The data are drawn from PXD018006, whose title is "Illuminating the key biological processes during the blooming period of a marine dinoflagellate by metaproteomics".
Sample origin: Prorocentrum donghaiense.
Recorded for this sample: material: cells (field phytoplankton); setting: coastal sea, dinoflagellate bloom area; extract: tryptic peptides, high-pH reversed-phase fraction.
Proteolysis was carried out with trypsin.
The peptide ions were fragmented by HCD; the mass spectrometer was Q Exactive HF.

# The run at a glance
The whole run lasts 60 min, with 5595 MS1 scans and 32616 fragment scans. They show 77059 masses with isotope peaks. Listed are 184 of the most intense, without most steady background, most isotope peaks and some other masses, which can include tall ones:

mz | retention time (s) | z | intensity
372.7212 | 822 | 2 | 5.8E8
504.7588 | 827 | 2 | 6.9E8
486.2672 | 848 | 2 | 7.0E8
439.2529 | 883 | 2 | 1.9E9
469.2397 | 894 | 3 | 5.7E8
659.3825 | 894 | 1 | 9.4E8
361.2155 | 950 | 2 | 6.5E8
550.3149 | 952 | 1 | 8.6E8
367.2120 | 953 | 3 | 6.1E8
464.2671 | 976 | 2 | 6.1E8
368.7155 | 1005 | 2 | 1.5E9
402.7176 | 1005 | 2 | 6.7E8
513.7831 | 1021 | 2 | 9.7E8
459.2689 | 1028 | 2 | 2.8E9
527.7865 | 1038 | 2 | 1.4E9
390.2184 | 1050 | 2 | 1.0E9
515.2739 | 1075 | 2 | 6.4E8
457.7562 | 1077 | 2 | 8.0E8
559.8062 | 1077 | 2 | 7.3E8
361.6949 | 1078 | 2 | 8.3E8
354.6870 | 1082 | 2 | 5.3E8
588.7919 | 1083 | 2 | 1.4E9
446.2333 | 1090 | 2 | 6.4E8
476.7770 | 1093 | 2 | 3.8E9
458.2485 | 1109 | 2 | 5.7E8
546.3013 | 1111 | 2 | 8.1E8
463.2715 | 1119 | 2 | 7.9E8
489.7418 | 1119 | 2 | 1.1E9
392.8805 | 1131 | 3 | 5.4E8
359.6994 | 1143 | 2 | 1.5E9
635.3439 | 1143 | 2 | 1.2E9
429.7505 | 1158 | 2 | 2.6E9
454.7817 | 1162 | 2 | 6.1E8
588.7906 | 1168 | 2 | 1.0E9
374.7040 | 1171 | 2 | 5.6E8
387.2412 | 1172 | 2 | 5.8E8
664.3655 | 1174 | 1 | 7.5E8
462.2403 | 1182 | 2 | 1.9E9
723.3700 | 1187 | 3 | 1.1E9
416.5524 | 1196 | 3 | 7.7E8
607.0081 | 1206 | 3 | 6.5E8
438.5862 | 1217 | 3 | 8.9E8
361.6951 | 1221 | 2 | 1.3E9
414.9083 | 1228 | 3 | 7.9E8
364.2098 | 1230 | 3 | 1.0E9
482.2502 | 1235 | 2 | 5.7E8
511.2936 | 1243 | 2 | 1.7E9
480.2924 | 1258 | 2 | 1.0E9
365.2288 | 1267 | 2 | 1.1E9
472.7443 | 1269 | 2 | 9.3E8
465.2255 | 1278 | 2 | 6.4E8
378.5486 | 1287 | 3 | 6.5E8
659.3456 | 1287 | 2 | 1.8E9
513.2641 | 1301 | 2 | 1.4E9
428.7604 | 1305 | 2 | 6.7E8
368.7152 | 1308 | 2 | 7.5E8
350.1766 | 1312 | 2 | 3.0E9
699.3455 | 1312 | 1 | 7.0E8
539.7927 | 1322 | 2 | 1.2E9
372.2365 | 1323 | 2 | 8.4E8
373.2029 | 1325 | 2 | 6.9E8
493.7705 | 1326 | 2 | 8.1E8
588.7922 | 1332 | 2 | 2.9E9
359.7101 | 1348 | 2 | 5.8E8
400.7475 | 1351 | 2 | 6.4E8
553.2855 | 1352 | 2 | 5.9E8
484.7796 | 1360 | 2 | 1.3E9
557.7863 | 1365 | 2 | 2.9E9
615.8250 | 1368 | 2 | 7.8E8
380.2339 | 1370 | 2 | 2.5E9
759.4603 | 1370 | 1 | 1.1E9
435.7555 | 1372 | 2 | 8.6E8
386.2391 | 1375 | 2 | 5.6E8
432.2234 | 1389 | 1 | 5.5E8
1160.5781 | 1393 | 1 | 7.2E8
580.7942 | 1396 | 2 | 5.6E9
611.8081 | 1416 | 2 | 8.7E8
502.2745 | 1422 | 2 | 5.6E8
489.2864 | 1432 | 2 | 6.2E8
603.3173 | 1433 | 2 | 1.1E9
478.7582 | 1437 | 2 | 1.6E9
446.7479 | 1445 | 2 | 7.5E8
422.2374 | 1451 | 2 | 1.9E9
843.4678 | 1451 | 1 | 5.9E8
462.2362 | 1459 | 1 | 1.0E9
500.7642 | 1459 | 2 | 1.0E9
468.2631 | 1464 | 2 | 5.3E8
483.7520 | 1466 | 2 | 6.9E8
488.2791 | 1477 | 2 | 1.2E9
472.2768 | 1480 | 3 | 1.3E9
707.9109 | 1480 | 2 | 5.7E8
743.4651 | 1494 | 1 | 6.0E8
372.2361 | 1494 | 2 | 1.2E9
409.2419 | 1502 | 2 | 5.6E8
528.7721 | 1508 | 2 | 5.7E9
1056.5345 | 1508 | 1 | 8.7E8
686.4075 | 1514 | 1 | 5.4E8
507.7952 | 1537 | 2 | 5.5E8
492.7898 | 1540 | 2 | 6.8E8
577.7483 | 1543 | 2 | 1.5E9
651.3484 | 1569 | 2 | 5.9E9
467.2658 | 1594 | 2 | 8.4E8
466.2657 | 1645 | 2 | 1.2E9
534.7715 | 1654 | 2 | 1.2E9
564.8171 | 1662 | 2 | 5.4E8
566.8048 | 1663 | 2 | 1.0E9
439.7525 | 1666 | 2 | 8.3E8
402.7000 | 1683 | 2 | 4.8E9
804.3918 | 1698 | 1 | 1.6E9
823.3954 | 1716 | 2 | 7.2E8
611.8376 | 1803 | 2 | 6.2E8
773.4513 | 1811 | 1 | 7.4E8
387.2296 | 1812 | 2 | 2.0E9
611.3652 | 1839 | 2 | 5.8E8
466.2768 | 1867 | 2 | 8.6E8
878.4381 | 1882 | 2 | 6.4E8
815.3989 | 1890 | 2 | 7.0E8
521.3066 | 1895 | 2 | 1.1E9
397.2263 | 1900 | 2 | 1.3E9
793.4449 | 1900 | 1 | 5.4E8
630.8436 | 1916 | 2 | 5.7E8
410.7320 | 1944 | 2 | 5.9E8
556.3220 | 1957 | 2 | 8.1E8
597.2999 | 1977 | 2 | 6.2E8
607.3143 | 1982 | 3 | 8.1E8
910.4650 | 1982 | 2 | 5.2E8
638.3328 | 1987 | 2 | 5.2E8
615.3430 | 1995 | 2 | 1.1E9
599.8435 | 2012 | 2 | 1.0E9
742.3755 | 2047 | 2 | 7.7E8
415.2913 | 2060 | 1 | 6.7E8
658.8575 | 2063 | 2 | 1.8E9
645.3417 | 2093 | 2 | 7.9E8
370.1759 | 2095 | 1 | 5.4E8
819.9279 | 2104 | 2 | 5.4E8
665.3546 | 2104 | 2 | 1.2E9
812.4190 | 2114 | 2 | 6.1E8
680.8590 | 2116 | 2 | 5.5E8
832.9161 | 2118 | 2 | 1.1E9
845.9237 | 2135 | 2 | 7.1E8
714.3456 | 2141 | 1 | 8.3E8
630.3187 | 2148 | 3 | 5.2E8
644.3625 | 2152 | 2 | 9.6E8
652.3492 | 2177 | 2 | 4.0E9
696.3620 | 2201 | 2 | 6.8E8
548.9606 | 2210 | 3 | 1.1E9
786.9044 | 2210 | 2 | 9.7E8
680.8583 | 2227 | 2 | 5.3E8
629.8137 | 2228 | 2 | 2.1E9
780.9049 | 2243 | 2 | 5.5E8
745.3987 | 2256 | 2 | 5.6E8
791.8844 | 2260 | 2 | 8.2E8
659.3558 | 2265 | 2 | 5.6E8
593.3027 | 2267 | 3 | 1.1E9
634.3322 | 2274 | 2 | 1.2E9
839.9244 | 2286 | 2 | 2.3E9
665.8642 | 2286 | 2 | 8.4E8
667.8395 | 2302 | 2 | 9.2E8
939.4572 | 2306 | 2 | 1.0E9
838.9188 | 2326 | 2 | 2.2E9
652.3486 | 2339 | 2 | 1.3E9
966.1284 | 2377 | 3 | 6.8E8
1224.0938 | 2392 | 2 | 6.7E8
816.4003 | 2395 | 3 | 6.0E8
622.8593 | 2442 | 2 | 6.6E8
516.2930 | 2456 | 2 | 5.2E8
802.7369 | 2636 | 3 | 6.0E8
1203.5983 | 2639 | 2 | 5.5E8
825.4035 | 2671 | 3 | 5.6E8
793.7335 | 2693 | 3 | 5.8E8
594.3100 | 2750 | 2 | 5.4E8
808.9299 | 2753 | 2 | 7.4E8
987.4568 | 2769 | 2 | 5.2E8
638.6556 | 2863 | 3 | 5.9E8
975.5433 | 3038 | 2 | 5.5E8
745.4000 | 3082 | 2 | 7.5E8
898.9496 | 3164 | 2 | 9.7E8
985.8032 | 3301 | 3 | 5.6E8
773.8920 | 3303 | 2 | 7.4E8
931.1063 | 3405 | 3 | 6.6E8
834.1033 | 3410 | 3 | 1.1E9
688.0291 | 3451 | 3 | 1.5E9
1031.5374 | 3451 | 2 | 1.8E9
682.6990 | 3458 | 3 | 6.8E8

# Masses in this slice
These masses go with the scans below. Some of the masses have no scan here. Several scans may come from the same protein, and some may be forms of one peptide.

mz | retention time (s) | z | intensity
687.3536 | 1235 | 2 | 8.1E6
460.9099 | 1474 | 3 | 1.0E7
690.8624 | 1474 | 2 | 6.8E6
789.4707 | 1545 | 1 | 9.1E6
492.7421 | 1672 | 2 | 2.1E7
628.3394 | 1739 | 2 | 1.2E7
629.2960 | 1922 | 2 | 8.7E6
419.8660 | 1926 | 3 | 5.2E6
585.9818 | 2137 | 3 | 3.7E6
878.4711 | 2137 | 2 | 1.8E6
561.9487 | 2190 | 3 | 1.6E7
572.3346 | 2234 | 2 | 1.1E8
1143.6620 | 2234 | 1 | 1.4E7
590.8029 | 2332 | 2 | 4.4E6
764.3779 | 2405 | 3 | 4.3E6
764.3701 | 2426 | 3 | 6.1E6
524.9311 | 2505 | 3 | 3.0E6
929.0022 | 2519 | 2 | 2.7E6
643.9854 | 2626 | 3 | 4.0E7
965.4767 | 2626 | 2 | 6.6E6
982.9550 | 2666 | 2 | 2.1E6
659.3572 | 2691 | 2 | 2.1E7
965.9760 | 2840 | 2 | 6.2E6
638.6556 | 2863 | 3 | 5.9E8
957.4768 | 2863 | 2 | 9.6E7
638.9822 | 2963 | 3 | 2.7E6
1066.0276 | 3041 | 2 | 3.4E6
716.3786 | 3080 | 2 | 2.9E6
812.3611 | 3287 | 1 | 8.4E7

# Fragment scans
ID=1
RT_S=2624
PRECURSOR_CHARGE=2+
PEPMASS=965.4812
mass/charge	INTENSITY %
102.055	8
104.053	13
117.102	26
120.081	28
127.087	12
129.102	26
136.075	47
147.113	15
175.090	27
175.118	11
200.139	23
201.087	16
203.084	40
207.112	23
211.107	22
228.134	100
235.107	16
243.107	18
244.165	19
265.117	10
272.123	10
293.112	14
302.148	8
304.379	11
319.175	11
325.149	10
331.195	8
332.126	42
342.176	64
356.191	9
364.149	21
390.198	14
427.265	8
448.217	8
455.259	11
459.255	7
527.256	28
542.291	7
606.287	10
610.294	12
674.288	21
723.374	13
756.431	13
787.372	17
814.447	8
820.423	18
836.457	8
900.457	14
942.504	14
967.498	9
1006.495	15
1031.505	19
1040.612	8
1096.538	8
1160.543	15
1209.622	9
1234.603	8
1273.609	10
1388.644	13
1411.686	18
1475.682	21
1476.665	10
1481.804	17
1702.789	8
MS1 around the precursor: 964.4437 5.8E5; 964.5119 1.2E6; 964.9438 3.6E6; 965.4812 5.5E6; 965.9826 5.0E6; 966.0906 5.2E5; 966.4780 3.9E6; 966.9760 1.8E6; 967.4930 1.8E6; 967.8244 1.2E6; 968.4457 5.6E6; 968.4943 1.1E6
Peak labels:
y1 +K: 147.113
y3 +NE: 390.198
y4 +H: 527.256
y5 +M(ox): 674.288
y6 +L: 787.372
y7 +L: 900.457
y8 +M: 1031.505
y9 +E: 1160.543
y10 +L: 1273.609
y11 +D: 1388.644
y12 +S: 1475.682
y14 +NL: 1702.789
b2 +VQ: 228.134
b3 +N: 342.176
b4 +L: 455.259
b5 +S: 542.291
y1-H2O: 129.102
y5-CH4SO: 610.294
y6-CH4SO: 723.374
y7-CH4SO: 836.457
y8-CH4SO: 967.498
y9-CH4SO: 1096.538
y10-CH4SO: 1209.622
y12-CH4SO: 1411.686
b2-NH3: 211.107
b3-NH3: 325.149
a2: 200.139
a4: 427.265
int(QNL): 356.191
imm E: 102.055
imm M: 104.053
Putative peptide: VQNLSDLEMLLM(ox)HNEK - highly likely
Protein: 60S ribosomal protein L17 (PCOR1329_LOCUS51397, A0ABN9UT22, Prorocentrum cordatum)

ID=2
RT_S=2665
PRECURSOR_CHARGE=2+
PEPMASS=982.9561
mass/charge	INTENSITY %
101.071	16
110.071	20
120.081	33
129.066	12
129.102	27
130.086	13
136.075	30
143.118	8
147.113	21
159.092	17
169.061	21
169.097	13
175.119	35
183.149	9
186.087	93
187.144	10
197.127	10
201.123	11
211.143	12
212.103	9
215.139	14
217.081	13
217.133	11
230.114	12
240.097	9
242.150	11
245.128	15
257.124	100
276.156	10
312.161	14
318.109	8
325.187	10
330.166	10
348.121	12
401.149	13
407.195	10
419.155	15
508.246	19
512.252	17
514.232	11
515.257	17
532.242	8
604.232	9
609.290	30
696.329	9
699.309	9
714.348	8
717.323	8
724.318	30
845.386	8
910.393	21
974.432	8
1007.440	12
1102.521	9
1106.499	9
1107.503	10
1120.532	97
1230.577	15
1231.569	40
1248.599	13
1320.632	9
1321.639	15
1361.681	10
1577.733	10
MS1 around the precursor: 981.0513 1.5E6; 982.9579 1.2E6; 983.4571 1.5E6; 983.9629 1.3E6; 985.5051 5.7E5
Peak labels:
y1 +K: 147.113
y2 +E: 276.156
y3 +M: 407.195
y4 +T: 508.246
y5 +T: 609.290
y6 +D: 724.318
y7 +W: 910.393
y8++ +L: 512.252
y9 +P: 1120.532
y10 +Q: 1248.599
y11 +I: 1361.681
y13 +DT: 1577.733
b2 +GQ: 186.087
b3 +A: 257.124
b6 +MDT: 604.232
b7 +I: 717.323
b8 +Q: 845.386
y1-H2O: 129.102
y1-NH3: 130.086
y9-H2O: 1102.521
y10-H2O: 1230.577
y10-NH3: 1231.569
b2-NH3: 169.061
b3-NH3: 240.097
b7-H2O: 699.309
p-NH3++: 974.432
int(PL-CO): 183.149
int(TI-CO): 187.144
int(TI-H2O): 197.127
int(PL): 211.143
int(TI): 215.139
int(DT): 217.081
int(IQ): 242.150
int(AMD): 318.109
int(DTI): 330.166
int(MDT): 348.121
int(PLWDTT): 714.348
imm Q: 101.071
imm W: 159.092
Putative peptide: GQAMDTIQPLWDTTMEK - almost certain
Protein: ACT domain-containing protein (PCOR1329_LOCUS21895, A0ABN9RLP6, Prorocentrum cordatum)

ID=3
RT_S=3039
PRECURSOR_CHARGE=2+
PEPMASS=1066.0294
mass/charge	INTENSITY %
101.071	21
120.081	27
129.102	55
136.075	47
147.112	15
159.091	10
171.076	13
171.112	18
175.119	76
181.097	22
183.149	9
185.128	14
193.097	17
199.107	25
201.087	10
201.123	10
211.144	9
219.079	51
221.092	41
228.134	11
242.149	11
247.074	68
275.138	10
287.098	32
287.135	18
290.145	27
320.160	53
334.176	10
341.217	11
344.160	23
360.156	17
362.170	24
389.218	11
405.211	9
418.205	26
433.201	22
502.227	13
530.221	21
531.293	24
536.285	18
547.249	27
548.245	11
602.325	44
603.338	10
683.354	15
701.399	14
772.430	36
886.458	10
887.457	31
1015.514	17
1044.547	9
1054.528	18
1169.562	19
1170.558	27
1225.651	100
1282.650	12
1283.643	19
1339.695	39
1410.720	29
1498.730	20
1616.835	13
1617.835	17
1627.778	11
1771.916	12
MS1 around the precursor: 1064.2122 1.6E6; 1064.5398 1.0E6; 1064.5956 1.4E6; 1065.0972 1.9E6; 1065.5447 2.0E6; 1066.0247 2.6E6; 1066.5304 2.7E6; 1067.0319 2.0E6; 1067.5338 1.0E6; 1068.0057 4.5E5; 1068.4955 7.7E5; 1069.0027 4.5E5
Peak labels:
y1 +R: 175.119
y2 +D: 290.145
y3 +Q: 418.205
y4 +L: 531.293
y5 +A: 602.325
y6 +V: 701.399
y7 +A: 772.430
y8 +D: 887.457
y9 +Q: 1015.514
y11 +PL: 1225.651
y12 +N: 1339.695
y13 +A: 1410.720
y16++ +PTY: 886.458
b2 +DM: 247.074
b3 +L: 360.156
a2: 219.079
int(AV): 171.112
int(PT-H2O): 181.097
int(LP-CO): 183.149
int(AL): 185.128
int(PT): 199.107
int(LP): 211.144
int(LQ): 242.149
int(PTY-H2O): 344.160
int(PTY): 362.170
int(PTYAN): 547.249
imm Q: 101.071
imm Y: 136.075
Putative peptide: DMLPTYANPLQDAVALQDR - almost certain
Protein: Uncharacterized protein (PCOR1329_LOCUS65656, A0ABN9WB07, Prorocentrum cordatum)

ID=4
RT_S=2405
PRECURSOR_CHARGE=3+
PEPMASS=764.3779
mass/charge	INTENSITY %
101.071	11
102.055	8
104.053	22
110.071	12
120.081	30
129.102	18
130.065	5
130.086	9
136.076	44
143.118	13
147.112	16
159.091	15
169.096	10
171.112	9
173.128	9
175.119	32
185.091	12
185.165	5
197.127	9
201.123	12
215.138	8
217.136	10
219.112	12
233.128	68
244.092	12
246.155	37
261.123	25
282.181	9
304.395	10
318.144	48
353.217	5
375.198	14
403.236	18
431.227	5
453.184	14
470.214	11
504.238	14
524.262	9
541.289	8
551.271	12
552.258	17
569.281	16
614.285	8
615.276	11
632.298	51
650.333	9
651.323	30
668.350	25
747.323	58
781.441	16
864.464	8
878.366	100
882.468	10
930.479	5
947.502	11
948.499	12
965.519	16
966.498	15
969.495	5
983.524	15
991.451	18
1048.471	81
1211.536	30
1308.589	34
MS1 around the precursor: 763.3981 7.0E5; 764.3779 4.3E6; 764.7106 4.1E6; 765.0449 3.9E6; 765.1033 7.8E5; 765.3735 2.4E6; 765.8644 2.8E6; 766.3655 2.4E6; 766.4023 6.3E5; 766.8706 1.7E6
Peak labels:
y1 +R: 175.119
y2 +A: 246.155
y3 +E: 375.198
y4 +E: 504.238
y5 +Q: 632.298
y6 +D: 747.323
y7 +M: 878.366
y8 +I: 991.451
y9 +G: 1048.471
y10 +Y: 1211.536
y11 +P: 1308.589
b4: 470.214
b5 +V: 569.281
b6 +V: 668.350
b7 +L: 781.441
b9 +TT: 983.524
y5-H2O: 614.285
y5-NH3: 615.276
b4-NH3: 453.184
b5-H2O: 551.271
b5-NH3: 552.258
b6-H2O: 650.333
b6-NH3: 651.323
b8-H2O: 864.464
b9-H2O: 965.519
b9-NH3: 966.498
a1: 101.071
a5: 541.289
int(GI-CO): 143.118
int(GI): 171.112
int(LT-H2O): 197.127
int(LT): 215.138
int(PY-CO): 233.128
int(DQ): 244.092
int(PY): 261.123
int(PYG): 318.144
int(PYGI): 431.227
imm E: 102.055
imm M: 104.053
imm H: 110.071
imm F: 120.081
imm Y: 136.076
Putative peptide: QFGHVVLTTPYGIMDQEEAR - almost certain
Protein: 40S ribosomal protein S15a (PCOR1329_LOCUS14611, A0ABN9QSW1, Prorocentrum cordatum)

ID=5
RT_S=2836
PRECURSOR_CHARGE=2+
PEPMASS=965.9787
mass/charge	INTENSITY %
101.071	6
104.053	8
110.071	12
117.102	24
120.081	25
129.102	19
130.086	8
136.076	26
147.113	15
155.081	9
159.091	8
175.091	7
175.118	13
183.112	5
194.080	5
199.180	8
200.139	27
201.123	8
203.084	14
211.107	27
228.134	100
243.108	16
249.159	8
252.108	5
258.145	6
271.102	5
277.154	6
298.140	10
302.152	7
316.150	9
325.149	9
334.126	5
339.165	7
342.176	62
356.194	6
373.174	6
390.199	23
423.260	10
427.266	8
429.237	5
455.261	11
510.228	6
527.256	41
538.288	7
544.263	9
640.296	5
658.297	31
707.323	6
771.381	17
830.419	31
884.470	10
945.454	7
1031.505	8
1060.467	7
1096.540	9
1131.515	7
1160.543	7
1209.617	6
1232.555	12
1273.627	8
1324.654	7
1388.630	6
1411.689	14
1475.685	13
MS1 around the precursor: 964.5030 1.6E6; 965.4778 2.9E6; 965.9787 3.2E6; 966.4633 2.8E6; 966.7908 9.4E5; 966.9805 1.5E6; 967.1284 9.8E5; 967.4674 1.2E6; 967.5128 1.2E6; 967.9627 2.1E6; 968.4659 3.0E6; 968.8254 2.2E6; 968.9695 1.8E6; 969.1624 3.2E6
Peak labels:
y1 +K: 147.113
y3 +NE: 390.199
y4 +H: 527.256
y5 +M: 658.297
y6 +L: 771.381
y7 +L: 884.470
y8 +M(ox): 1031.505
y9 +E: 1160.543
y10 +L: 1273.627
y12 +SD: 1475.685
b2 +VQ: 228.134
b3 +N: 342.176
b4 +L: 455.261
y1-H2O: 129.102
y1-NH3: 130.086
y2-H2O: 258.145
y3-NH3: 373.174
y4-NH3: 510.228
y9-CH4SO: 1096.540
y11-CH4SO: 1324.654
y12-CH4SO: 1411.689
b2-NH3: 211.107
b3-NH3: 325.149
b6-NH3: 640.296
a2: 200.139
a4: 427.266
int(LS-H2O): 183.112
int(LS): 201.123
int(QN): 243.108
int(HN): 252.108
int(LSD-H2O): 298.140
int(LSD): 316.150
int(QNL): 356.194
int(LSDL): 429.237
imm Q: 101.071
imm M: 104.053
imm H: 110.071
Putative peptide: VQNLSDLEM(ox)LLMHNEK selected as M+1 - almost certain
Protein: 60S ribosomal protein L17 (PCOR1329_LOCUS51397, A0ABN9UT22, Prorocentrum cordatum)

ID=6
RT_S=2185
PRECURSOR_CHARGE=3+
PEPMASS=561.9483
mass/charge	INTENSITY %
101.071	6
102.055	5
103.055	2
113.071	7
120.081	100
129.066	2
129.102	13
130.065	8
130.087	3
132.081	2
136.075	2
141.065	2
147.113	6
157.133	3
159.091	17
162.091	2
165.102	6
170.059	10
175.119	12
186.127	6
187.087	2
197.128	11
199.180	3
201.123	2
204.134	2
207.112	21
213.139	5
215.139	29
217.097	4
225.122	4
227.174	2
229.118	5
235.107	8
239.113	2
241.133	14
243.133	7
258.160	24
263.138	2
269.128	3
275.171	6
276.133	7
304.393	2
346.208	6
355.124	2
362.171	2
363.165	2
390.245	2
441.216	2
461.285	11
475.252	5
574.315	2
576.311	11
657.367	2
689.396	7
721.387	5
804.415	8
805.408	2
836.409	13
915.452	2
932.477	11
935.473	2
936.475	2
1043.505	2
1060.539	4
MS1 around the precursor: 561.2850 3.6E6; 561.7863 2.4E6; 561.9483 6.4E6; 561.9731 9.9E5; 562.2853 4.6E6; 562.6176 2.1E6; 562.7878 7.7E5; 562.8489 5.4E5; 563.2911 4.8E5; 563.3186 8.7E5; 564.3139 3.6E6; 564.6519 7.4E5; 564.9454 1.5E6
Peak labels:
y1 +R: 175.119
y3 +SK: 390.245
y4 +A: 461.285
y5 +D: 576.311
y6 +L: 689.396
y7 +D: 804.415
y8 +Q: 932.477
y9 +Q: 1060.539
b2 +EL: 243.133
y8-NH3: 915.452
y9-NH3: 1043.505
b2-H2O: 225.122
a1: 102.055
a2: 215.139
int(DL-CO): 201.123
int(FS-CO): 207.112
int(FS-H2O): 217.097
int(DL): 229.118
int(FS): 235.107
int(FQ): 276.133
int(SFQ): 363.165
imm Q: 101.071
imm F: 120.081
Putative peptide: ELFSFQQDLDASKR - almost certain
Protein: phenylalanine--tRNA ligase (PCOR1329_LOCUS10351, A0ABN9QH69, Prorocentrum cordatum)

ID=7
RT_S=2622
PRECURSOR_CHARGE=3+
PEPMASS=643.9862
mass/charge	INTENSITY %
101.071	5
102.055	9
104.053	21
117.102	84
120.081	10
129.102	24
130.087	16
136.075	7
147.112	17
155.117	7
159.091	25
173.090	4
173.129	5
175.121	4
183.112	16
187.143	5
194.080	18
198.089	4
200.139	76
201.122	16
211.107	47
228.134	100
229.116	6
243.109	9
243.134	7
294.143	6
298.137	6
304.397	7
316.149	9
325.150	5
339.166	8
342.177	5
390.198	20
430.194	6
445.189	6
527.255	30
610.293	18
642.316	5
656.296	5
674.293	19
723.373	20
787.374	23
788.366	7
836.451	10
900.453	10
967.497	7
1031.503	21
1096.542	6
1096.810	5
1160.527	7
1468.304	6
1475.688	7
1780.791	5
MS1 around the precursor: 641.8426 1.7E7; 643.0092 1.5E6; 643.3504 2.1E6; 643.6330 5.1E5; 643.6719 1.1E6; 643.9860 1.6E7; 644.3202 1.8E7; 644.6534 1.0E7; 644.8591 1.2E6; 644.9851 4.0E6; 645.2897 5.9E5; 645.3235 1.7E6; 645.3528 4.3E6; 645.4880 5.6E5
Same neutral mass as scan 1, in a different charge state and at about the same time. Recurring here: that scan's y1, y3, y4, y5, y6, y7, y8 and y12.
Peak labels:
y1 +K: 147.112
y3 +NE: 390.198
y4 +H: 527.255
y5 +M(ox): 674.293
y6 +L: 787.374
y7 +L: 900.453
y8 +M: 1031.503
y12: 1475.688
b2 +VQ: 228.134
b3 +N: 342.177
y1-H2O: 129.102
y1-NH3: 130.087
y5-CH4SO: 610.293
y6-CH4SO: 723.373
y8-CH4SO: 967.497
y9-CH4SO: 1096.542
b2-NH3: 211.107
b3-NH3: 325.150
a2: 200.139
int(LS-CO): 173.129
int(LS-H2O): 183.112
int(LS): 201.122
int(DL): 229.116
int(QN): 243.109
int(LE): 243.134
int(LSD-H2O): 298.137
int(LSD): 316.149
int(NLSD): 430.194
imm Q: 101.071
imm E: 102.055
imm M: 104.053
Putative peptide: VQNLSDLEMLLM(ox)HNEK - almost certain
Protein: 60S ribosomal protein L17 (PCOR1329_LOCUS51397, A0ABN9UT22, Prorocentrum cordatum)

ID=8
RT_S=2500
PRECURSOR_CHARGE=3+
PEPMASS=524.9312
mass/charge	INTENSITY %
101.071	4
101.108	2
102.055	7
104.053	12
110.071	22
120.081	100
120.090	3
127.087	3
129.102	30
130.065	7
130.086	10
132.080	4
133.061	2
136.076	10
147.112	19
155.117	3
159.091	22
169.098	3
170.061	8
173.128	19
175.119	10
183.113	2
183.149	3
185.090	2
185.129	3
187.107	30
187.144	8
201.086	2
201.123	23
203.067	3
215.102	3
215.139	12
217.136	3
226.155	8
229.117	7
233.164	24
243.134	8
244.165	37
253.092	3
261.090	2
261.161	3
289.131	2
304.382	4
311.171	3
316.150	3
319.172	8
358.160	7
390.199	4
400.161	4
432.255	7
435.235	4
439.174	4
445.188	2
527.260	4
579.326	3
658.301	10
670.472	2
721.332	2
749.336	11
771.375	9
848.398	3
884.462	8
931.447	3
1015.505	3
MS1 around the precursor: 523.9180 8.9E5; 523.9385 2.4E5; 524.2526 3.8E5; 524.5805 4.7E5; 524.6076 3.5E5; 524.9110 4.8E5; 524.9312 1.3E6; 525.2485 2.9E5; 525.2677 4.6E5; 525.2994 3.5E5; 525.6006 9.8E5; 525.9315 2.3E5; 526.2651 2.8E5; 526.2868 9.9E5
Compared with scan 7, the neutral mass is about 357.17 Da lighter. Recurring here: that scan's y1, y3 and y4.
Peak labels:
y1 +K: 147.112
y3 +NE: 390.199
y4 +H: 527.260
y5 +M: 658.301
y6 +L: 771.375
y7 +L: 884.462
y8 +M: 1015.505
b2 +LS: 201.123
b3 +D: 316.150
y1-H2O: 129.102
y1-NH3: 130.086
b2-H2O: 183.113
a2: 173.128
int(DLE): 358.160
imm K: 101.108
imm E: 102.055
imm M: 104.053
imm H: 110.071
Putative peptide: LSDLEMLLMHNEK - almost certain
Protein: 60S ribosomal protein L17 (PCOR1329_LOCUS51397, A0ABN9UT22, Prorocentrum cordatum)

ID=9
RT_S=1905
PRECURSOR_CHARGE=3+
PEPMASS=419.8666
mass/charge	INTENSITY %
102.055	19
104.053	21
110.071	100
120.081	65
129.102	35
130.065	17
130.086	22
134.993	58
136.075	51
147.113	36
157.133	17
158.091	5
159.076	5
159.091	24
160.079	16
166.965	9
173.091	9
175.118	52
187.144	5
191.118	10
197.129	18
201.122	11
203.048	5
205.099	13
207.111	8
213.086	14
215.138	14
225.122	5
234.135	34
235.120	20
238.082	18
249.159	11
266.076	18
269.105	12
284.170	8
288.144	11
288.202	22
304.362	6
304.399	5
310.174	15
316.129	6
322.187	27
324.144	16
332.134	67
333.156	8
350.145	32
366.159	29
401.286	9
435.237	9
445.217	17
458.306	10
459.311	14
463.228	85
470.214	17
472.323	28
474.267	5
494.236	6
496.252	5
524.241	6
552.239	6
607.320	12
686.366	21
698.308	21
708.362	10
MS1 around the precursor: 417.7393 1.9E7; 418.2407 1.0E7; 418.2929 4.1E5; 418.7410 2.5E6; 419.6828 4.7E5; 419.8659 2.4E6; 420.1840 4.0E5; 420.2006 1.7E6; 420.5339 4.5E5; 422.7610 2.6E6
Peak labels:
y2 +WQ: 333.156
y3 +H: 470.214
y5 +PM: 698.308
b2 +HP: 235.120
b3 +D: 350.145
b4 +L: 463.228
y2-NH3: 316.129
b3-H2O: 332.134
b4-H2O: 445.217
a4: 435.237
int(PMH): 366.159
int(PMHW): 552.239
imm M: 104.053
imm H: 110.071
imm W: 159.091
Putative peptide: HPDLPPMHWQ - almost certain
Protein: Serine/threonine-protein phosphatase (PCOR1329_LOCUS66349, A0ABN9WG58, Prorocentrum cordatum)

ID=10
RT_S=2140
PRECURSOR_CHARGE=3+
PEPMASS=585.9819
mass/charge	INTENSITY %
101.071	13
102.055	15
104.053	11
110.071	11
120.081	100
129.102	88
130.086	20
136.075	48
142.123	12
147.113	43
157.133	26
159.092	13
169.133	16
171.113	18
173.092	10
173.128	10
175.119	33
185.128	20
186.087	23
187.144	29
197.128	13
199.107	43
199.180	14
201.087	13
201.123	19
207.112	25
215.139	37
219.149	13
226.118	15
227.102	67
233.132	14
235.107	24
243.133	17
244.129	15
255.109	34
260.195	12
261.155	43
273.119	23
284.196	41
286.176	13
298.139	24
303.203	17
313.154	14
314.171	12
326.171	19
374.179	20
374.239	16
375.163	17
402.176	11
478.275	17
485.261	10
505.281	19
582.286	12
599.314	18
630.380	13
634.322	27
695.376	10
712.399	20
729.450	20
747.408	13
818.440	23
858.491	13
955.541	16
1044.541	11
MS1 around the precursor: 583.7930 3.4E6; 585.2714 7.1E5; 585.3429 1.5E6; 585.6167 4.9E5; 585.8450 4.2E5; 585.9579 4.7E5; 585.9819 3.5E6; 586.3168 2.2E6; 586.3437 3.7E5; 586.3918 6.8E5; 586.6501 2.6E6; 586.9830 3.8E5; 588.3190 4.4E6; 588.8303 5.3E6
Peak labels:
y1 +K: 147.113
y2 +N: 261.155
y3 +I: 374.239
y4 +M: 505.281
y5 +E: 634.322
y6 +I: 747.408
y7 +A: 818.440
y9 +PE: 1044.541
b5: 599.314
b6 +L: 712.399
y1-H2O: 129.102
y1-NH3: 130.086
y2-NH3: 244.129
b5-NH3: 582.286
b6-NH3: 695.376
int(PEA): 298.139
int(EAI): 314.171
imm Q: 101.071
imm E: 102.055
imm M: 104.053
Putative peptide: LKQDNLPEAIEMINK - almost certain
Protein: Cell division cycle 5-like protein (PCOR1329_LOCUS43277, A0ABN9TXH6, Prorocentrum cordatum)

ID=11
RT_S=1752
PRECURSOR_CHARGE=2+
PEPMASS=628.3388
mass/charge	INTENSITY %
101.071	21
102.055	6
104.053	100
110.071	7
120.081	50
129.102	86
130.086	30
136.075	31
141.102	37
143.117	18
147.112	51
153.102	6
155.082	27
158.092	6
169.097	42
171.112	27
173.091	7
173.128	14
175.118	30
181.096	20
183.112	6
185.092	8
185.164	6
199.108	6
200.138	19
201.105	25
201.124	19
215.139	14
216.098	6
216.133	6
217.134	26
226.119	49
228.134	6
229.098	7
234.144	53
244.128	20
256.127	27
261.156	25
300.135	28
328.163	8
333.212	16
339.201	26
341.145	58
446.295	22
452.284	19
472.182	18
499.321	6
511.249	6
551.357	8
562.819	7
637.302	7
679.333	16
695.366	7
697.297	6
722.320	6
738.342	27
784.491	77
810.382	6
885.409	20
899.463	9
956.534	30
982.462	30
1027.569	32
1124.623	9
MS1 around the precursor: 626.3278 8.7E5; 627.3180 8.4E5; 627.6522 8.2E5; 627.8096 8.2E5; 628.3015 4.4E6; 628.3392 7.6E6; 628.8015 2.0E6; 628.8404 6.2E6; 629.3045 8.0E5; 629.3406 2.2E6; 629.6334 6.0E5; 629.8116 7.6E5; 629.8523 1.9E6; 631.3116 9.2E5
Peak labels:
y1 +K: 147.112
y2 +S: 234.144
y3 +V: 333.212
y4 +L: 446.295
y7 +PQI: 784.491
y9 +GD: 956.534
y10 +A: 1027.569
y11 +P: 1124.623
y11++: 562.819
b2 +MP: 229.098
b3 +A: 300.135
b5 +GD: 472.182
b7 +PQ: 697.297
b8 +I: 810.382
y1-H2O: 129.102
y1-NH3: 130.086
y2-H2O: 216.133
a2: 201.105
int(PAG): 226.119
int(PQI): 339.201
int(DPQ): 341.145
int(PQIL): 452.284
imm Q: 101.071
imm M: 104.053
Putative peptide: MPAGDPQILVSK - almost certain
Protein: Uncharacterized protein (PCOR1329_LOCUS54839, A0ABN9V5W4, Prorocentrum cordatum)

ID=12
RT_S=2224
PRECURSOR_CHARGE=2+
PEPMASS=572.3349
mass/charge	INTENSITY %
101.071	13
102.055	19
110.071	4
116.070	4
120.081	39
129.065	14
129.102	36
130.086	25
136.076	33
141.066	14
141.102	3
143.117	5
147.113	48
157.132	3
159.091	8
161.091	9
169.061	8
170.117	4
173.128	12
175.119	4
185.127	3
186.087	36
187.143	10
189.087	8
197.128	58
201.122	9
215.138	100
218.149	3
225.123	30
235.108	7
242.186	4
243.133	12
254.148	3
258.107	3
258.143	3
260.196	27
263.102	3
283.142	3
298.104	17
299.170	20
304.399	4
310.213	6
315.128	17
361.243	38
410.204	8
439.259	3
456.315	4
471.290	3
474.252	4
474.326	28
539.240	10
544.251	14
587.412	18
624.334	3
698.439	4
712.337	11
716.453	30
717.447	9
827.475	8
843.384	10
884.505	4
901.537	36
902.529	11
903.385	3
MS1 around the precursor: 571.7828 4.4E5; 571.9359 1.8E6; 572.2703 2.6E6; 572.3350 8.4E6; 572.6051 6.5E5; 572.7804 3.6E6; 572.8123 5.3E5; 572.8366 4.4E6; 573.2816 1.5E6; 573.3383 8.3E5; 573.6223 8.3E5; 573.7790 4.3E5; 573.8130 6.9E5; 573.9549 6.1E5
Peak labels:
y1 +K: 147.113
y2 +L: 260.196
y3 +T: 361.243
y4 +L: 474.326
y5 +I: 587.412
y6 +E: 716.453
y8 +GQ: 901.537
b2 +EL: 243.133
y1-H2O: 129.102
y1-NH3: 130.086
y2-H2O: 242.186
y4-H2O: 456.315
y6-H2O: 698.439
y8-NH3: 884.505
b2-H2O: 225.123
b4-H2O: 410.204
b5-H2O: 539.240
a1: 102.055
a2: 215.138
int(GQ): 186.087
int(QE): 258.107
int(LGQ): 299.170
int(GQE): 315.128
imm Q: 101.071
Putative peptide: ELGQEILTLK - almost certain
Protein: Dynein regulatory complex protein 10 (PCOR1329_LOCUS40944, A0ABN9TRJ6, Prorocentrum cordatum)

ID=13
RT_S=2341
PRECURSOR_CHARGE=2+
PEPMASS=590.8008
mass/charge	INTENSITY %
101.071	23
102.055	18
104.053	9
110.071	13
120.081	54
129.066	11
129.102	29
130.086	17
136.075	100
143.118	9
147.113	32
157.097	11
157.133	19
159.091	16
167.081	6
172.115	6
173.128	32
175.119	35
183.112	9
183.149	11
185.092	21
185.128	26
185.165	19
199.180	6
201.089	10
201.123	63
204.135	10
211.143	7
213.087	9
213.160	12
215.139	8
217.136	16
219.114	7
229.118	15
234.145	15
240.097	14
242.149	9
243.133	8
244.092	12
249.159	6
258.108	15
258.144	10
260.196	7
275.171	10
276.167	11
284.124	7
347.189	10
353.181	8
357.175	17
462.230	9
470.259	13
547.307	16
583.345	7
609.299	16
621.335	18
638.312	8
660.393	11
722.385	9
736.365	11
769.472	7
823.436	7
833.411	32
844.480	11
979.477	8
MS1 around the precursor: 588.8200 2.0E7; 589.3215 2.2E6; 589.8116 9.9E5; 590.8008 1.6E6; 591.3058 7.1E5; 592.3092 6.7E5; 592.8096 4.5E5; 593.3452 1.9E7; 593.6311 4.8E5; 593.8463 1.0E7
Peak labels:
y1 +R: 175.119
y2 +T: 276.167
y4 +GE: 462.230
y5 +F: 609.299
y6 +L: 722.385
y8 +EQ: 979.477
b2 +SL: 201.123
y6-NH3++: 353.181
y7-NH3: 833.411
b2-H2O: 183.112
a2: 173.128
imm Q: 101.071
imm E: 102.055
imm F: 120.081
Putative peptide: SLEQLFGETR selected as M+1 - highly likely
Protein: Nuclear pore protein (PCOR1329_LOCUS61027, A0ABN9VW50, Prorocentrum cordatum)

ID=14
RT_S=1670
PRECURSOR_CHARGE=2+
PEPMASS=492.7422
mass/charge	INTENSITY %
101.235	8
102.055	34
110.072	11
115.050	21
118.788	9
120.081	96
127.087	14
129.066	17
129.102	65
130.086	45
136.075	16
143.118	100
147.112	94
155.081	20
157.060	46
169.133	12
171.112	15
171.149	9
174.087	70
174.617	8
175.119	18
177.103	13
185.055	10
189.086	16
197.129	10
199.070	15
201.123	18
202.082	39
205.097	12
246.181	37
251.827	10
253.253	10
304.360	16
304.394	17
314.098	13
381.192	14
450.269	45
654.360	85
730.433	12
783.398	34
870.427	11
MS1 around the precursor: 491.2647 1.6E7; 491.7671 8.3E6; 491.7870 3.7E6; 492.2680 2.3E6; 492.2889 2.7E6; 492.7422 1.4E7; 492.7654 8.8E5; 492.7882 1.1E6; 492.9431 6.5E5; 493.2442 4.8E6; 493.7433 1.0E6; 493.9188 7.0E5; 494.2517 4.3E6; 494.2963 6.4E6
Peak labels:
y1 +K: 147.112
y2 +V: 246.181
y4 +GF: 450.269
y6 +GF: 654.360
y7 +E: 783.398
y8 +S: 870.427
b2 +NS: 202.082
y1-H2O: 129.102
y1-NH3: 130.086
b2-NH3: 185.055
b3-NH3: 314.098
a2: 174.087
int(GF-CO): 177.103
int(GF): 205.097
imm E: 102.055
imm F: 120.081
Putative peptide: NSEGFGFVK - highly likely
Protein: Protein C10 (PCOR1329_LOCUS35226, A0ABN9T3M9, Prorocentrum cordatum)

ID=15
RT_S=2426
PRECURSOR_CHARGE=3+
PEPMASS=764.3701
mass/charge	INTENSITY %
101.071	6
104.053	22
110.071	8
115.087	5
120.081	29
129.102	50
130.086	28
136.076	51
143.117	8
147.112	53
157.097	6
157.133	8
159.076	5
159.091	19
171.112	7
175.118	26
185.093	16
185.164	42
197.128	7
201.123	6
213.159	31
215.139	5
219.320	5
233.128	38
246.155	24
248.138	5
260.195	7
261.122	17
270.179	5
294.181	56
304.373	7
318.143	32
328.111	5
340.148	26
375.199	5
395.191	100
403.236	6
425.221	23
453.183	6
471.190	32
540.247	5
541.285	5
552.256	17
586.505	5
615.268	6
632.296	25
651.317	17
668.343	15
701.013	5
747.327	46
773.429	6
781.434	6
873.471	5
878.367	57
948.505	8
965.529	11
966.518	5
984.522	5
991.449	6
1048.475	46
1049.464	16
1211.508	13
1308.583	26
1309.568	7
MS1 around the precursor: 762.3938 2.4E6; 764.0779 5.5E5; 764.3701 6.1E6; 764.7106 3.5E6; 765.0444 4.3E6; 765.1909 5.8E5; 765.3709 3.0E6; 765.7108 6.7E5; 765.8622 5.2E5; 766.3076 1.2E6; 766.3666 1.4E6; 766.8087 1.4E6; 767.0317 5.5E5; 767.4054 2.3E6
Same precursor as scan 4 and at about the same time. Recurring here: that scan's y2, y3, y5, y6, y7, y8, y9 and y11.
Peak labels:
y1 +R: 175.118
y2 +A: 246.155
y3 +E: 375.199
y5 +QE: 632.296
y6 +D: 747.327
y7 +M: 878.367
y8 +I: 991.449
y9 +G: 1048.475
y11 +PY: 1308.583
b6: 668.343
b7 +L: 781.434
y5-NH3: 615.268
b4-NH3: 453.183
b5-NH3: 552.256
b6-NH3: 651.317
b9-H2O: 965.529
a1: 101.071
a2: 248.138
int(PYG): 318.143
imm M: 104.053
imm H: 110.071
imm F: 120.081
imm Y: 136.076
Putative peptide: QFGHVVLTTPYGIMDQEEAR - highly likely
Protein: 40S ribosomal protein S15a (PCOR1329_LOCUS14611, A0ABN9QSW1, Prorocentrum cordatum)

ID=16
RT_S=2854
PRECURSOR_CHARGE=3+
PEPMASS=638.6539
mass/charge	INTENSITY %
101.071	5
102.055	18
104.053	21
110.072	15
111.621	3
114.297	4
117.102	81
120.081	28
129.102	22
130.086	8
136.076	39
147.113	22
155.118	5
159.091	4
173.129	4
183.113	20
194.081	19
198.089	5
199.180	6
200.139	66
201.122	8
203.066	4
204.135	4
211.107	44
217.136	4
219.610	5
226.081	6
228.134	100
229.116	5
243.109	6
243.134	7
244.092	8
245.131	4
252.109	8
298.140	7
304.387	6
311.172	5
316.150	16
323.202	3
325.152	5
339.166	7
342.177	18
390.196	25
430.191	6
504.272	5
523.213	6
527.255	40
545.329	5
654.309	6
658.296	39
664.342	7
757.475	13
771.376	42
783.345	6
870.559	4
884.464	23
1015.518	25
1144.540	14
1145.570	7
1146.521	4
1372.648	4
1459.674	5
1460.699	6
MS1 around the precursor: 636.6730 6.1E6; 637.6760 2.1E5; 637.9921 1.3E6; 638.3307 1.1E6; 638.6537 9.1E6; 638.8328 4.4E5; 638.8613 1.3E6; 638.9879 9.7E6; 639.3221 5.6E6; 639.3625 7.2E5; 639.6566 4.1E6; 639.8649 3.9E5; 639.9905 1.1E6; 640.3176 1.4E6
Relative to scan 7, the neutral mass is about 16.00 Da lighter. The peaks in common include scan 7's b2, b3, y1, y3 and y4. Moved by the same mass: scan 7's y5 to 658.296, y6 to 771.376, y7 to 884.464, y8 to 1015.518, y12 to 1459.674.
Peak labels:
y1 +K: 147.113
y3 +NE: 390.196
y4 +H: 527.255
y5 +M: 658.296
y6 +L: 771.376
y7 +L: 884.464
y8 +M: 1015.518
y9 +E: 1144.540
y11 +DL: 1372.648
y12 +S: 1459.674
b2 +VQ: 228.134
b3 +N: 342.177
y1-H2O: 129.102
y1-NH3: 130.086
b2-NH3: 211.107
b3-NH3: 325.152
a2: 200.139
int(LS-CO): 173.129
int(LS-H2O): 183.113
int(LS): 201.122
int(SD): 203.066
int(ML-CO): 217.136
int(NE-H2O): 226.081
int(DL): 229.116
int(QN): 243.109
int(LE): 243.134
int(NE): 244.092
int(ML): 245.131
int(HN): 252.109
int(LSD-H2O): 298.140
int(LSD): 316.150
int(NLSD): 430.191
imm Q: 101.071
imm E: 102.055
imm M: 104.053
imm H: 110.072
Putative peptide: VQNLSDLEMLLMHNEK - almost certain
Protein: 60S ribosomal protein L17 (PCOR1329_LOCUS51397, A0ABN9UT22, Prorocentrum cordatum)

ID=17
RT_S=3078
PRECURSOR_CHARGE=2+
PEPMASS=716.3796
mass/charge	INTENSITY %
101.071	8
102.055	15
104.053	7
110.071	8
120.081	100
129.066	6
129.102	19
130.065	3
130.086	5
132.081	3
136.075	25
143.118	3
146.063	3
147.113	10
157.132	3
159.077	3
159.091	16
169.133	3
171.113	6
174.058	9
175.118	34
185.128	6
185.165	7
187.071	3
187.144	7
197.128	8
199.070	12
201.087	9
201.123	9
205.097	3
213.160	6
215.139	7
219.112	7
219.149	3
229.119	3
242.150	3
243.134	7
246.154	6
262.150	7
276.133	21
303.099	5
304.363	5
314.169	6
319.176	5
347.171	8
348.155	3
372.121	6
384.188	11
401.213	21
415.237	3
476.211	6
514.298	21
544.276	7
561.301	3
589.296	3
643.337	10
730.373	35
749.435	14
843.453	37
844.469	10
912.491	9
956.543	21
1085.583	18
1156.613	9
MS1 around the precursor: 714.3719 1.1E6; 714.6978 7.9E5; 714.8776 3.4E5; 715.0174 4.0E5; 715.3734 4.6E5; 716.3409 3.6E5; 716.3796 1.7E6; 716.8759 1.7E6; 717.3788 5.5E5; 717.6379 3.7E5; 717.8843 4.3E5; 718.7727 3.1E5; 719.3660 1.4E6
Peak labels:
y1 +R: 175.118
y3 +PE: 401.213
y4 +L: 514.298
y5 +E: 643.337
y6 +S: 730.373
y7 +L: 843.453
y8 +L: 956.543
y9 +E: 1085.583
y10 +A: 1156.613
b2 +AG: 129.066
b3 +F: 276.133
b4 +A: 347.171
b5 +E: 476.211
b6 +L: 589.296
y3-NH3: 384.188
a2: 101.071
a4: 319.176
a6: 561.301
int(AE): 201.087
int(LS): 201.123
int(GF): 205.097
int(EL-CO): 215.139
int(FA): 219.112
int(EL): 243.134
int(AEL): 314.169
int(FAE): 348.155
imm E: 102.055
imm F: 120.081
Putative peptide: AGFAELLSELPER - almost certain
Protein: Nuclear pore protein (PCOR1329_LOCUS61027, A0ABN9VW50, Prorocentrum cordatum)

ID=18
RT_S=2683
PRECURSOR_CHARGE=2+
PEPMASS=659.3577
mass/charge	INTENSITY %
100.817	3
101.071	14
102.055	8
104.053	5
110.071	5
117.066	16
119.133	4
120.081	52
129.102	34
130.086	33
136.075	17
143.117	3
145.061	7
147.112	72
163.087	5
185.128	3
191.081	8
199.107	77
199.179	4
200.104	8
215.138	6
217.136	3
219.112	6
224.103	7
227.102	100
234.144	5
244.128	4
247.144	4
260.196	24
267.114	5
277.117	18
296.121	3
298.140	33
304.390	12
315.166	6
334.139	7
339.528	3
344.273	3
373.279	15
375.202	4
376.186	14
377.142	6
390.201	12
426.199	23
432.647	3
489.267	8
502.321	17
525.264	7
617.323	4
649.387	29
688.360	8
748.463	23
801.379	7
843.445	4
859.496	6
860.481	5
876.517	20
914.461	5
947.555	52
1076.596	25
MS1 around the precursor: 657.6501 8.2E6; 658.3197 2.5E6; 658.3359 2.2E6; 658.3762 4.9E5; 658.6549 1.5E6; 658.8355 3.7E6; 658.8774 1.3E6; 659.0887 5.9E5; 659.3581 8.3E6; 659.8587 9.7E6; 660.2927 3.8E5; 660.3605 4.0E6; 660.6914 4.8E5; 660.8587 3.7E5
Peak labels: no assignments
Putative peptide: not identified

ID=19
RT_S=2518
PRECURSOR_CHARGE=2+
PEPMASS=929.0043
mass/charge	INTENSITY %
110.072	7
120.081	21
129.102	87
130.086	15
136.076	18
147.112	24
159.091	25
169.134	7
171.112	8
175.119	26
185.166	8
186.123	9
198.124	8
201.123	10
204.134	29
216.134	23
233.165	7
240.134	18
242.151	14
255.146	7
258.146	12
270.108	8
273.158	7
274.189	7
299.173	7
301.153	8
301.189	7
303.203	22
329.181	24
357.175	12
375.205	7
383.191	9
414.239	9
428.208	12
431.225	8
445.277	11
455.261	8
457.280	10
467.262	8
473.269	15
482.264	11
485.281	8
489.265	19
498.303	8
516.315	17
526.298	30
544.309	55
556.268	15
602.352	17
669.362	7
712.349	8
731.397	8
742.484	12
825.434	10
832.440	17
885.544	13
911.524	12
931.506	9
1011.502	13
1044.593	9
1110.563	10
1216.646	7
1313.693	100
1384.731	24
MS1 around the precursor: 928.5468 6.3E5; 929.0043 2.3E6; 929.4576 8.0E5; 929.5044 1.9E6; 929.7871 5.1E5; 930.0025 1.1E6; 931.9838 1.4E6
Peak labels: no assignments
Putative peptide: unassigned

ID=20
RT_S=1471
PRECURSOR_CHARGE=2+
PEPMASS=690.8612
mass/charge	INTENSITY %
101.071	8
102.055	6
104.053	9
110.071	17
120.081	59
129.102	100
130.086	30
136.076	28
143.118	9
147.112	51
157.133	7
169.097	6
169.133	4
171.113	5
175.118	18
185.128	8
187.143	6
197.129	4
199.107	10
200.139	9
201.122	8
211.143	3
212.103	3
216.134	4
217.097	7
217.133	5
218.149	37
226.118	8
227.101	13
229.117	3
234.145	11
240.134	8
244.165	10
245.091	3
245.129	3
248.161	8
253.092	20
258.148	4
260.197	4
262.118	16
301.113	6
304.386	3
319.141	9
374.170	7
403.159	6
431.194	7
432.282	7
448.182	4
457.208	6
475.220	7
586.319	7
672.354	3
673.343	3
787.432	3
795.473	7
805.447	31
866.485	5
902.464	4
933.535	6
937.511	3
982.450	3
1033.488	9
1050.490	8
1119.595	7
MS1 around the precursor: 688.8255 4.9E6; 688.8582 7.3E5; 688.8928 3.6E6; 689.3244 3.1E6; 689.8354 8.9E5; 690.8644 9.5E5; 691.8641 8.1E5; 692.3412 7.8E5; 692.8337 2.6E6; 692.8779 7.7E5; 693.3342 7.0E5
Peak labels:
y1 +K: 147.112
y2 +A: 218.149
y4 +TI: 432.282
y7 +PFE: 805.447
y8 +K: 933.535
y10 +GE: 1119.595
b2 +FN: 262.118
b3 +G: 319.141
b4 +E: 448.182
b8++: 475.220
b9 +T: 1050.490
y1-H2O: 129.102
y1-NH3: 130.086
y2-H2O: 200.139
y2-NH3: 201.122
y7-H2O: 787.432
b2-NH3: 245.091
int(NGE): 301.113
int(PFE): 374.170
imm E: 102.055
imm F: 120.081
Putative peptide: FNGEKPFETIAK - almost certain
Protein: Serine/threonine-protein phosphatase (PCOR1329_LOCUS66349, A0ABN9WG58, Prorocentrum cordatum)

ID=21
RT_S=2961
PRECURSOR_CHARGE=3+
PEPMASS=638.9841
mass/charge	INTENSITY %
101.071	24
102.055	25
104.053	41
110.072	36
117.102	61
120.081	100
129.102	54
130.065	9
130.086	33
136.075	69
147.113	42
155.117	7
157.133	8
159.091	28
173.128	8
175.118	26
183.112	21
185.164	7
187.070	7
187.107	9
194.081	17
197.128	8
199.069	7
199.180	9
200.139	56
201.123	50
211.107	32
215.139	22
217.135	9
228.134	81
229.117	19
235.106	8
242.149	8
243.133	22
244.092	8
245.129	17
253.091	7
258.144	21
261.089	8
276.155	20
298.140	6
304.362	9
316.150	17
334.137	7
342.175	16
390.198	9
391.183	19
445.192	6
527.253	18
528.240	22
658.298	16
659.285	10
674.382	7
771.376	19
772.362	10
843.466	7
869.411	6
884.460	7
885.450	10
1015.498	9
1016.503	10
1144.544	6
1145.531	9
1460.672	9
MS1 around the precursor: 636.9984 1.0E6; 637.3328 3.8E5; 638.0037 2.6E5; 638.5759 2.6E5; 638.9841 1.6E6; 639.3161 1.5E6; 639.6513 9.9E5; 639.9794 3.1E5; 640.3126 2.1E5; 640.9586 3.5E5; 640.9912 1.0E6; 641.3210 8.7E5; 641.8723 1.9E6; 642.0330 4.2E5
Relative to scan 16, this peptide measures about 0.99 Da heavier. Shared peaks include that scan's b2, b3 and y1. Shifted by that mass: that scan's y3 to 391.183, y4 to 528.240, y5 to 659.285, y6 to 772.362, y7 to 885.450.
Peak labels:
y1 +K: 147.113
y2 +E: 276.155
y3 +N(deam): 391.183
y4 +H: 528.240
y5 +M: 659.285
y6 +L: 772.362
y7 +L: 885.450
y9 +EM: 1145.531
y12 +SDL: 1460.672
b2 +VQ: 228.134
b3 +N: 342.175
y1-H2O: 129.102
y1-NH3: 130.086
y2-H2O: 258.144
b2-NH3: 211.107
a2: 200.139
int(LSD-H2O): 298.140
int(LSD): 316.150
int(SDLE): 445.192
imm Q: 101.071
imm E: 102.055
imm M: 104.053
imm H: 110.072
Putative peptide: VQNLSDLEMLLMHN(deam)EK - about even; alternatively VQNLSDLEMLLMHNEK selected as M+1 - less likely
A deamidated peptide is hard to tell from a heavier isotope of the unmodified one.
Protein: 60S ribosomal protein L17 (PCOR1329_LOCUS51397, A0ABN9UT22, Prorocentrum cordatum), if the peptide is right

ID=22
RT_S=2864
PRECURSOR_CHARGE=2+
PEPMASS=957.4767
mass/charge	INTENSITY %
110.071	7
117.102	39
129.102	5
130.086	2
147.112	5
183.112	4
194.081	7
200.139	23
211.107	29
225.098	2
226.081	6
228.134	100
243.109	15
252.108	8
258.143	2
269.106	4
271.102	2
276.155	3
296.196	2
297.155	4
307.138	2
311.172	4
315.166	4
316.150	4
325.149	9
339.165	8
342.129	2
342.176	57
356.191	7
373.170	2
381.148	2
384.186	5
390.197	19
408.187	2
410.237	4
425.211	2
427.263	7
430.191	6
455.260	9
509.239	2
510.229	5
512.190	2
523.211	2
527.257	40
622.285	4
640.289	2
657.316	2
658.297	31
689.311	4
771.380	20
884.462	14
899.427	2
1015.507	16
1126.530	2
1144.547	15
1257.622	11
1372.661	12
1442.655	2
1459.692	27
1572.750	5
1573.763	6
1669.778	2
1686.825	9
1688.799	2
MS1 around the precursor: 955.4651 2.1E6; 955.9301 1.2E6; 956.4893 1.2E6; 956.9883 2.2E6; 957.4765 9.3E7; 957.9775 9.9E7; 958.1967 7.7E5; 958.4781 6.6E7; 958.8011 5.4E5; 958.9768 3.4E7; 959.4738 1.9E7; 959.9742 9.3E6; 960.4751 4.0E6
Same neutral mass as scan 16, in a different charge state and at about the same time. The peaks in common include that scan's y4, y5, y6, y7, y8, y9, y11 and y12.
Peak labels:
y1 +K: 147.112
y2 +E: 276.155
y3 +N: 390.197
y4 +H: 527.257
y5 +M: 658.297
y6 +L: 771.380
y7 +L: 884.462
y8 +M: 1015.507
y9 +E: 1144.547
y10 +L: 1257.622
y11 +D: 1372.661
y12 +S: 1459.692
y14 +NL: 1686.825
b2 +VQ: 228.134
b3 +N: 342.176
b4 +L: 455.260
b6 +SD: 657.316
y1-H2O: 129.102
y1-NH3: 130.086
y2-H2O: 258.143
y3-NH3: 373.170
y4-NH3: 510.229
y12-NH3: 1442.655
y14-NH3: 1669.778
y15-NH3++: 899.427
b2-NH3: 211.107
b3-NH3: 325.149
b6-NH3: 640.289
a2: 200.139
a4: 427.263
int(QN): 243.109
int(HN): 252.108
int(MH): 269.106
int(NLS-H2O): 297.155
int(NLS): 315.166
int(LSD): 316.150
int(QNL): 356.191
int(HNE): 381.148
int(NLSD): 430.191
int(MHNE): 512.190
imm H: 110.071
Putative peptide: VQNLSDLEMLLMHNEK - almost certain
Protein: 60S ribosomal protein L17 (PCOR1329_LOCUS51397, A0ABN9UT22, Prorocentrum cordatum)

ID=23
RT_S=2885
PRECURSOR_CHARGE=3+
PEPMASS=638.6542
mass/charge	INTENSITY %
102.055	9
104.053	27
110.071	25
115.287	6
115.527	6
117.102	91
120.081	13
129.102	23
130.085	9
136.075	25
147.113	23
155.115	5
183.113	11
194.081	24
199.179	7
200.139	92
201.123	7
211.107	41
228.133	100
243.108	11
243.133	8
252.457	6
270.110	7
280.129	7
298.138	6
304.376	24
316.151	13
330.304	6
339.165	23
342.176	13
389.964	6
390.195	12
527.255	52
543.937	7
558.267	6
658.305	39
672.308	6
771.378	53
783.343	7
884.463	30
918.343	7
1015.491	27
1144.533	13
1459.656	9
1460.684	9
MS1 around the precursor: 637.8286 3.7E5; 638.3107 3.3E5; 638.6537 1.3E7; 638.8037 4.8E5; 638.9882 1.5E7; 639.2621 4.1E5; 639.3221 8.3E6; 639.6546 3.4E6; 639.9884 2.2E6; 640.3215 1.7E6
The same precursor as scan 16. Recurring here: scan 16's b2, b3, y1, y3, y4, y6, y7 and y9.
Peak labels:
y1 +K: 147.113
y3 +NE: 390.195
y4 +H: 527.255
y6 +LM: 771.378
y7 +L: 884.463
y8 +M: 1015.491
y9 +E: 1144.533
b2 +VQ: 228.133
b3 +N: 342.176
y1-H2O: 129.102
y1-NH3: 130.085
b2-NH3: 211.107
a2: 200.139
int(LS-H2O): 183.113
int(LS): 201.123
int(QN): 243.108
int(LE): 243.133
int(LSD-H2O): 298.138
int(LSD): 316.151
imm E: 102.055
imm M: 104.053
imm H: 110.071
Putative peptide: VQNLSDLEMLLMHNEK - almost certain
Protein: 60S ribosomal protein L17 (PCOR1329_LOCUS51397, A0ABN9UT22, Prorocentrum cordatum)

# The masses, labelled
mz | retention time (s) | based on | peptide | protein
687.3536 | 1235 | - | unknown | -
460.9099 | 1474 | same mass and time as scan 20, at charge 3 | FNGEKPFETIAK | Serine/threonine-protein phosphatase (A0ABN9WG58)
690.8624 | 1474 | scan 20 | FNGEKPFETIAK | Serine/threonine-protein phosphatase (A0ABN9WG58)
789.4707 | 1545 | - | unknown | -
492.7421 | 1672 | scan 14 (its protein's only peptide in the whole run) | NSEGFGFVK | Protein C10 (A0ABN9T3M9) (rests on one peptide)
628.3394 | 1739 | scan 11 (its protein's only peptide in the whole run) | MPAGDPQILVSK | Uncharacterized protein (A0ABN9V5W4) (rests on one peptide)
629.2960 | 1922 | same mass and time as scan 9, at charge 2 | HPDLPPMHWQ | Serine/threonine-protein phosphatase (A0ABN9WG58)
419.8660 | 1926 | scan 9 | HPDLPPMHWQ | Serine/threonine-protein phosphatase (A0ABN9WG58)
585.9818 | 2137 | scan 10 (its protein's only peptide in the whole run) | LKQDNLPEAIEMINK | Cell division cycle 5-like protein (A0ABN9TXH6) (rests on one peptide)
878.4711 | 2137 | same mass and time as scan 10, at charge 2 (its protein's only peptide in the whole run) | LKQDNLPEAIEMINK | Cell division cycle 5-like protein (A0ABN9TXH6) (rests on one peptide)
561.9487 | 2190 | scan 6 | ELFSFQQDLDASKR | phenylalanine--tRNA ligase (A0ABN9QH69)
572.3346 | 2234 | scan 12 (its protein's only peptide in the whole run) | ELGQEILTLK | Dynein regulatory complex protein 10 (A0ABN9TRJ6) (rests on one peptide)
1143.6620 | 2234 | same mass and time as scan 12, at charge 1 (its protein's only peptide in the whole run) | ELGQEILTLK | Dynein regulatory complex protein 10 (A0ABN9TRJ6) (rests on one peptide)
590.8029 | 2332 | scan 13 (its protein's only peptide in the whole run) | SLEQLFGETR selected as M+1 | Nuclear pore protein (A0ABN9VW50) (rests on one peptide)
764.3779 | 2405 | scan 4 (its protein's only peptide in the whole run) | QFGHVVLTTPYGIMDQEEAR | 40S ribosomal protein S15a (A0ABN9QSW1) (rests on one peptide)
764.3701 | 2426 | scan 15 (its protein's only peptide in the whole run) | QFGHVVLTTPYGIMDQEEAR | 40S ribosomal protein S15a (A0ABN9QSW1) (rests on one peptide)
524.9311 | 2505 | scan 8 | LSDLEMLLMHNEK | 60S ribosomal protein L17 (A0ABN9UT22)
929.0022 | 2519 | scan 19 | unknown | -
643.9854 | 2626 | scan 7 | VQNLSDLEMLLM(ox)HNEK | 60S ribosomal protein L17 (A0ABN9UT22)
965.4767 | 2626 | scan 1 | VQNLSDLEMLLM(ox)HNEK | 60S ribosomal protein L17 (A0ABN9UT22)
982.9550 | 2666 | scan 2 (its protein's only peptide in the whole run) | GQAMDTIQPLWDTTMEK | ACT domain-containing protein (A0ABN9RLP6) (rests on one peptide)
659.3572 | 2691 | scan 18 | unknown | -
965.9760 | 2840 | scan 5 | VQNLSDLEM(ox)LLMHNEK selected as M+1 | 60S ribosomal protein L17 (A0ABN9UT22)
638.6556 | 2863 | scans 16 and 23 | VQNLSDLEMLLMHNEK | 60S ribosomal protein L17 (A0ABN9UT22)
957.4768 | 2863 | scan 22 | VQNLSDLEMLLMHNEK | 60S ribosomal protein L17 (A0ABN9UT22)
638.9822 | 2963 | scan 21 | VQNLSDLEMLLMHN(deam)EK (uncertain) | 60S ribosomal protein L17 (A0ABN9UT22), if the peptide is right
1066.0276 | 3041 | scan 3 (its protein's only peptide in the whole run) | DMLPTYANPLQDAVALQDR | Uncharacterized protein (A0ABN9WB07) (rests on one peptide)
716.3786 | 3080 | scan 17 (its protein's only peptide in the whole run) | AGFAELLSELPER | Nuclear pore protein (A0ABN9VW50) (rests on one peptide)
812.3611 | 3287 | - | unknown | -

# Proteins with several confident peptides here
- Scans 1, 5, 7, 8, 16, 22 and 23: 2 peptides of 60S ribosomal protein L17 (PCOR1329_LOCUS51397, A0ABN9UT22, Prorocentrum cordatum). These scans cover residues 317-332 of its 373 residues. Scan 21 may belong here too.
- Scans 9 and 20: 2 peptides of Serine/threonine-protein phosphatase (PCOR1329_LOCUS66349, A0ABN9WG58, Prorocentrum cordatum). These scans cover residues 441-450 and 525-536 of its 705 residues.
- Scans 13 and 17: 2 peptides of Nuclear pore protein (PCOR1329_LOCUS61027, A0ABN9VW50, Prorocentrum cordatum). These scans cover residues 40-49 and 311-323 of its 826 residues.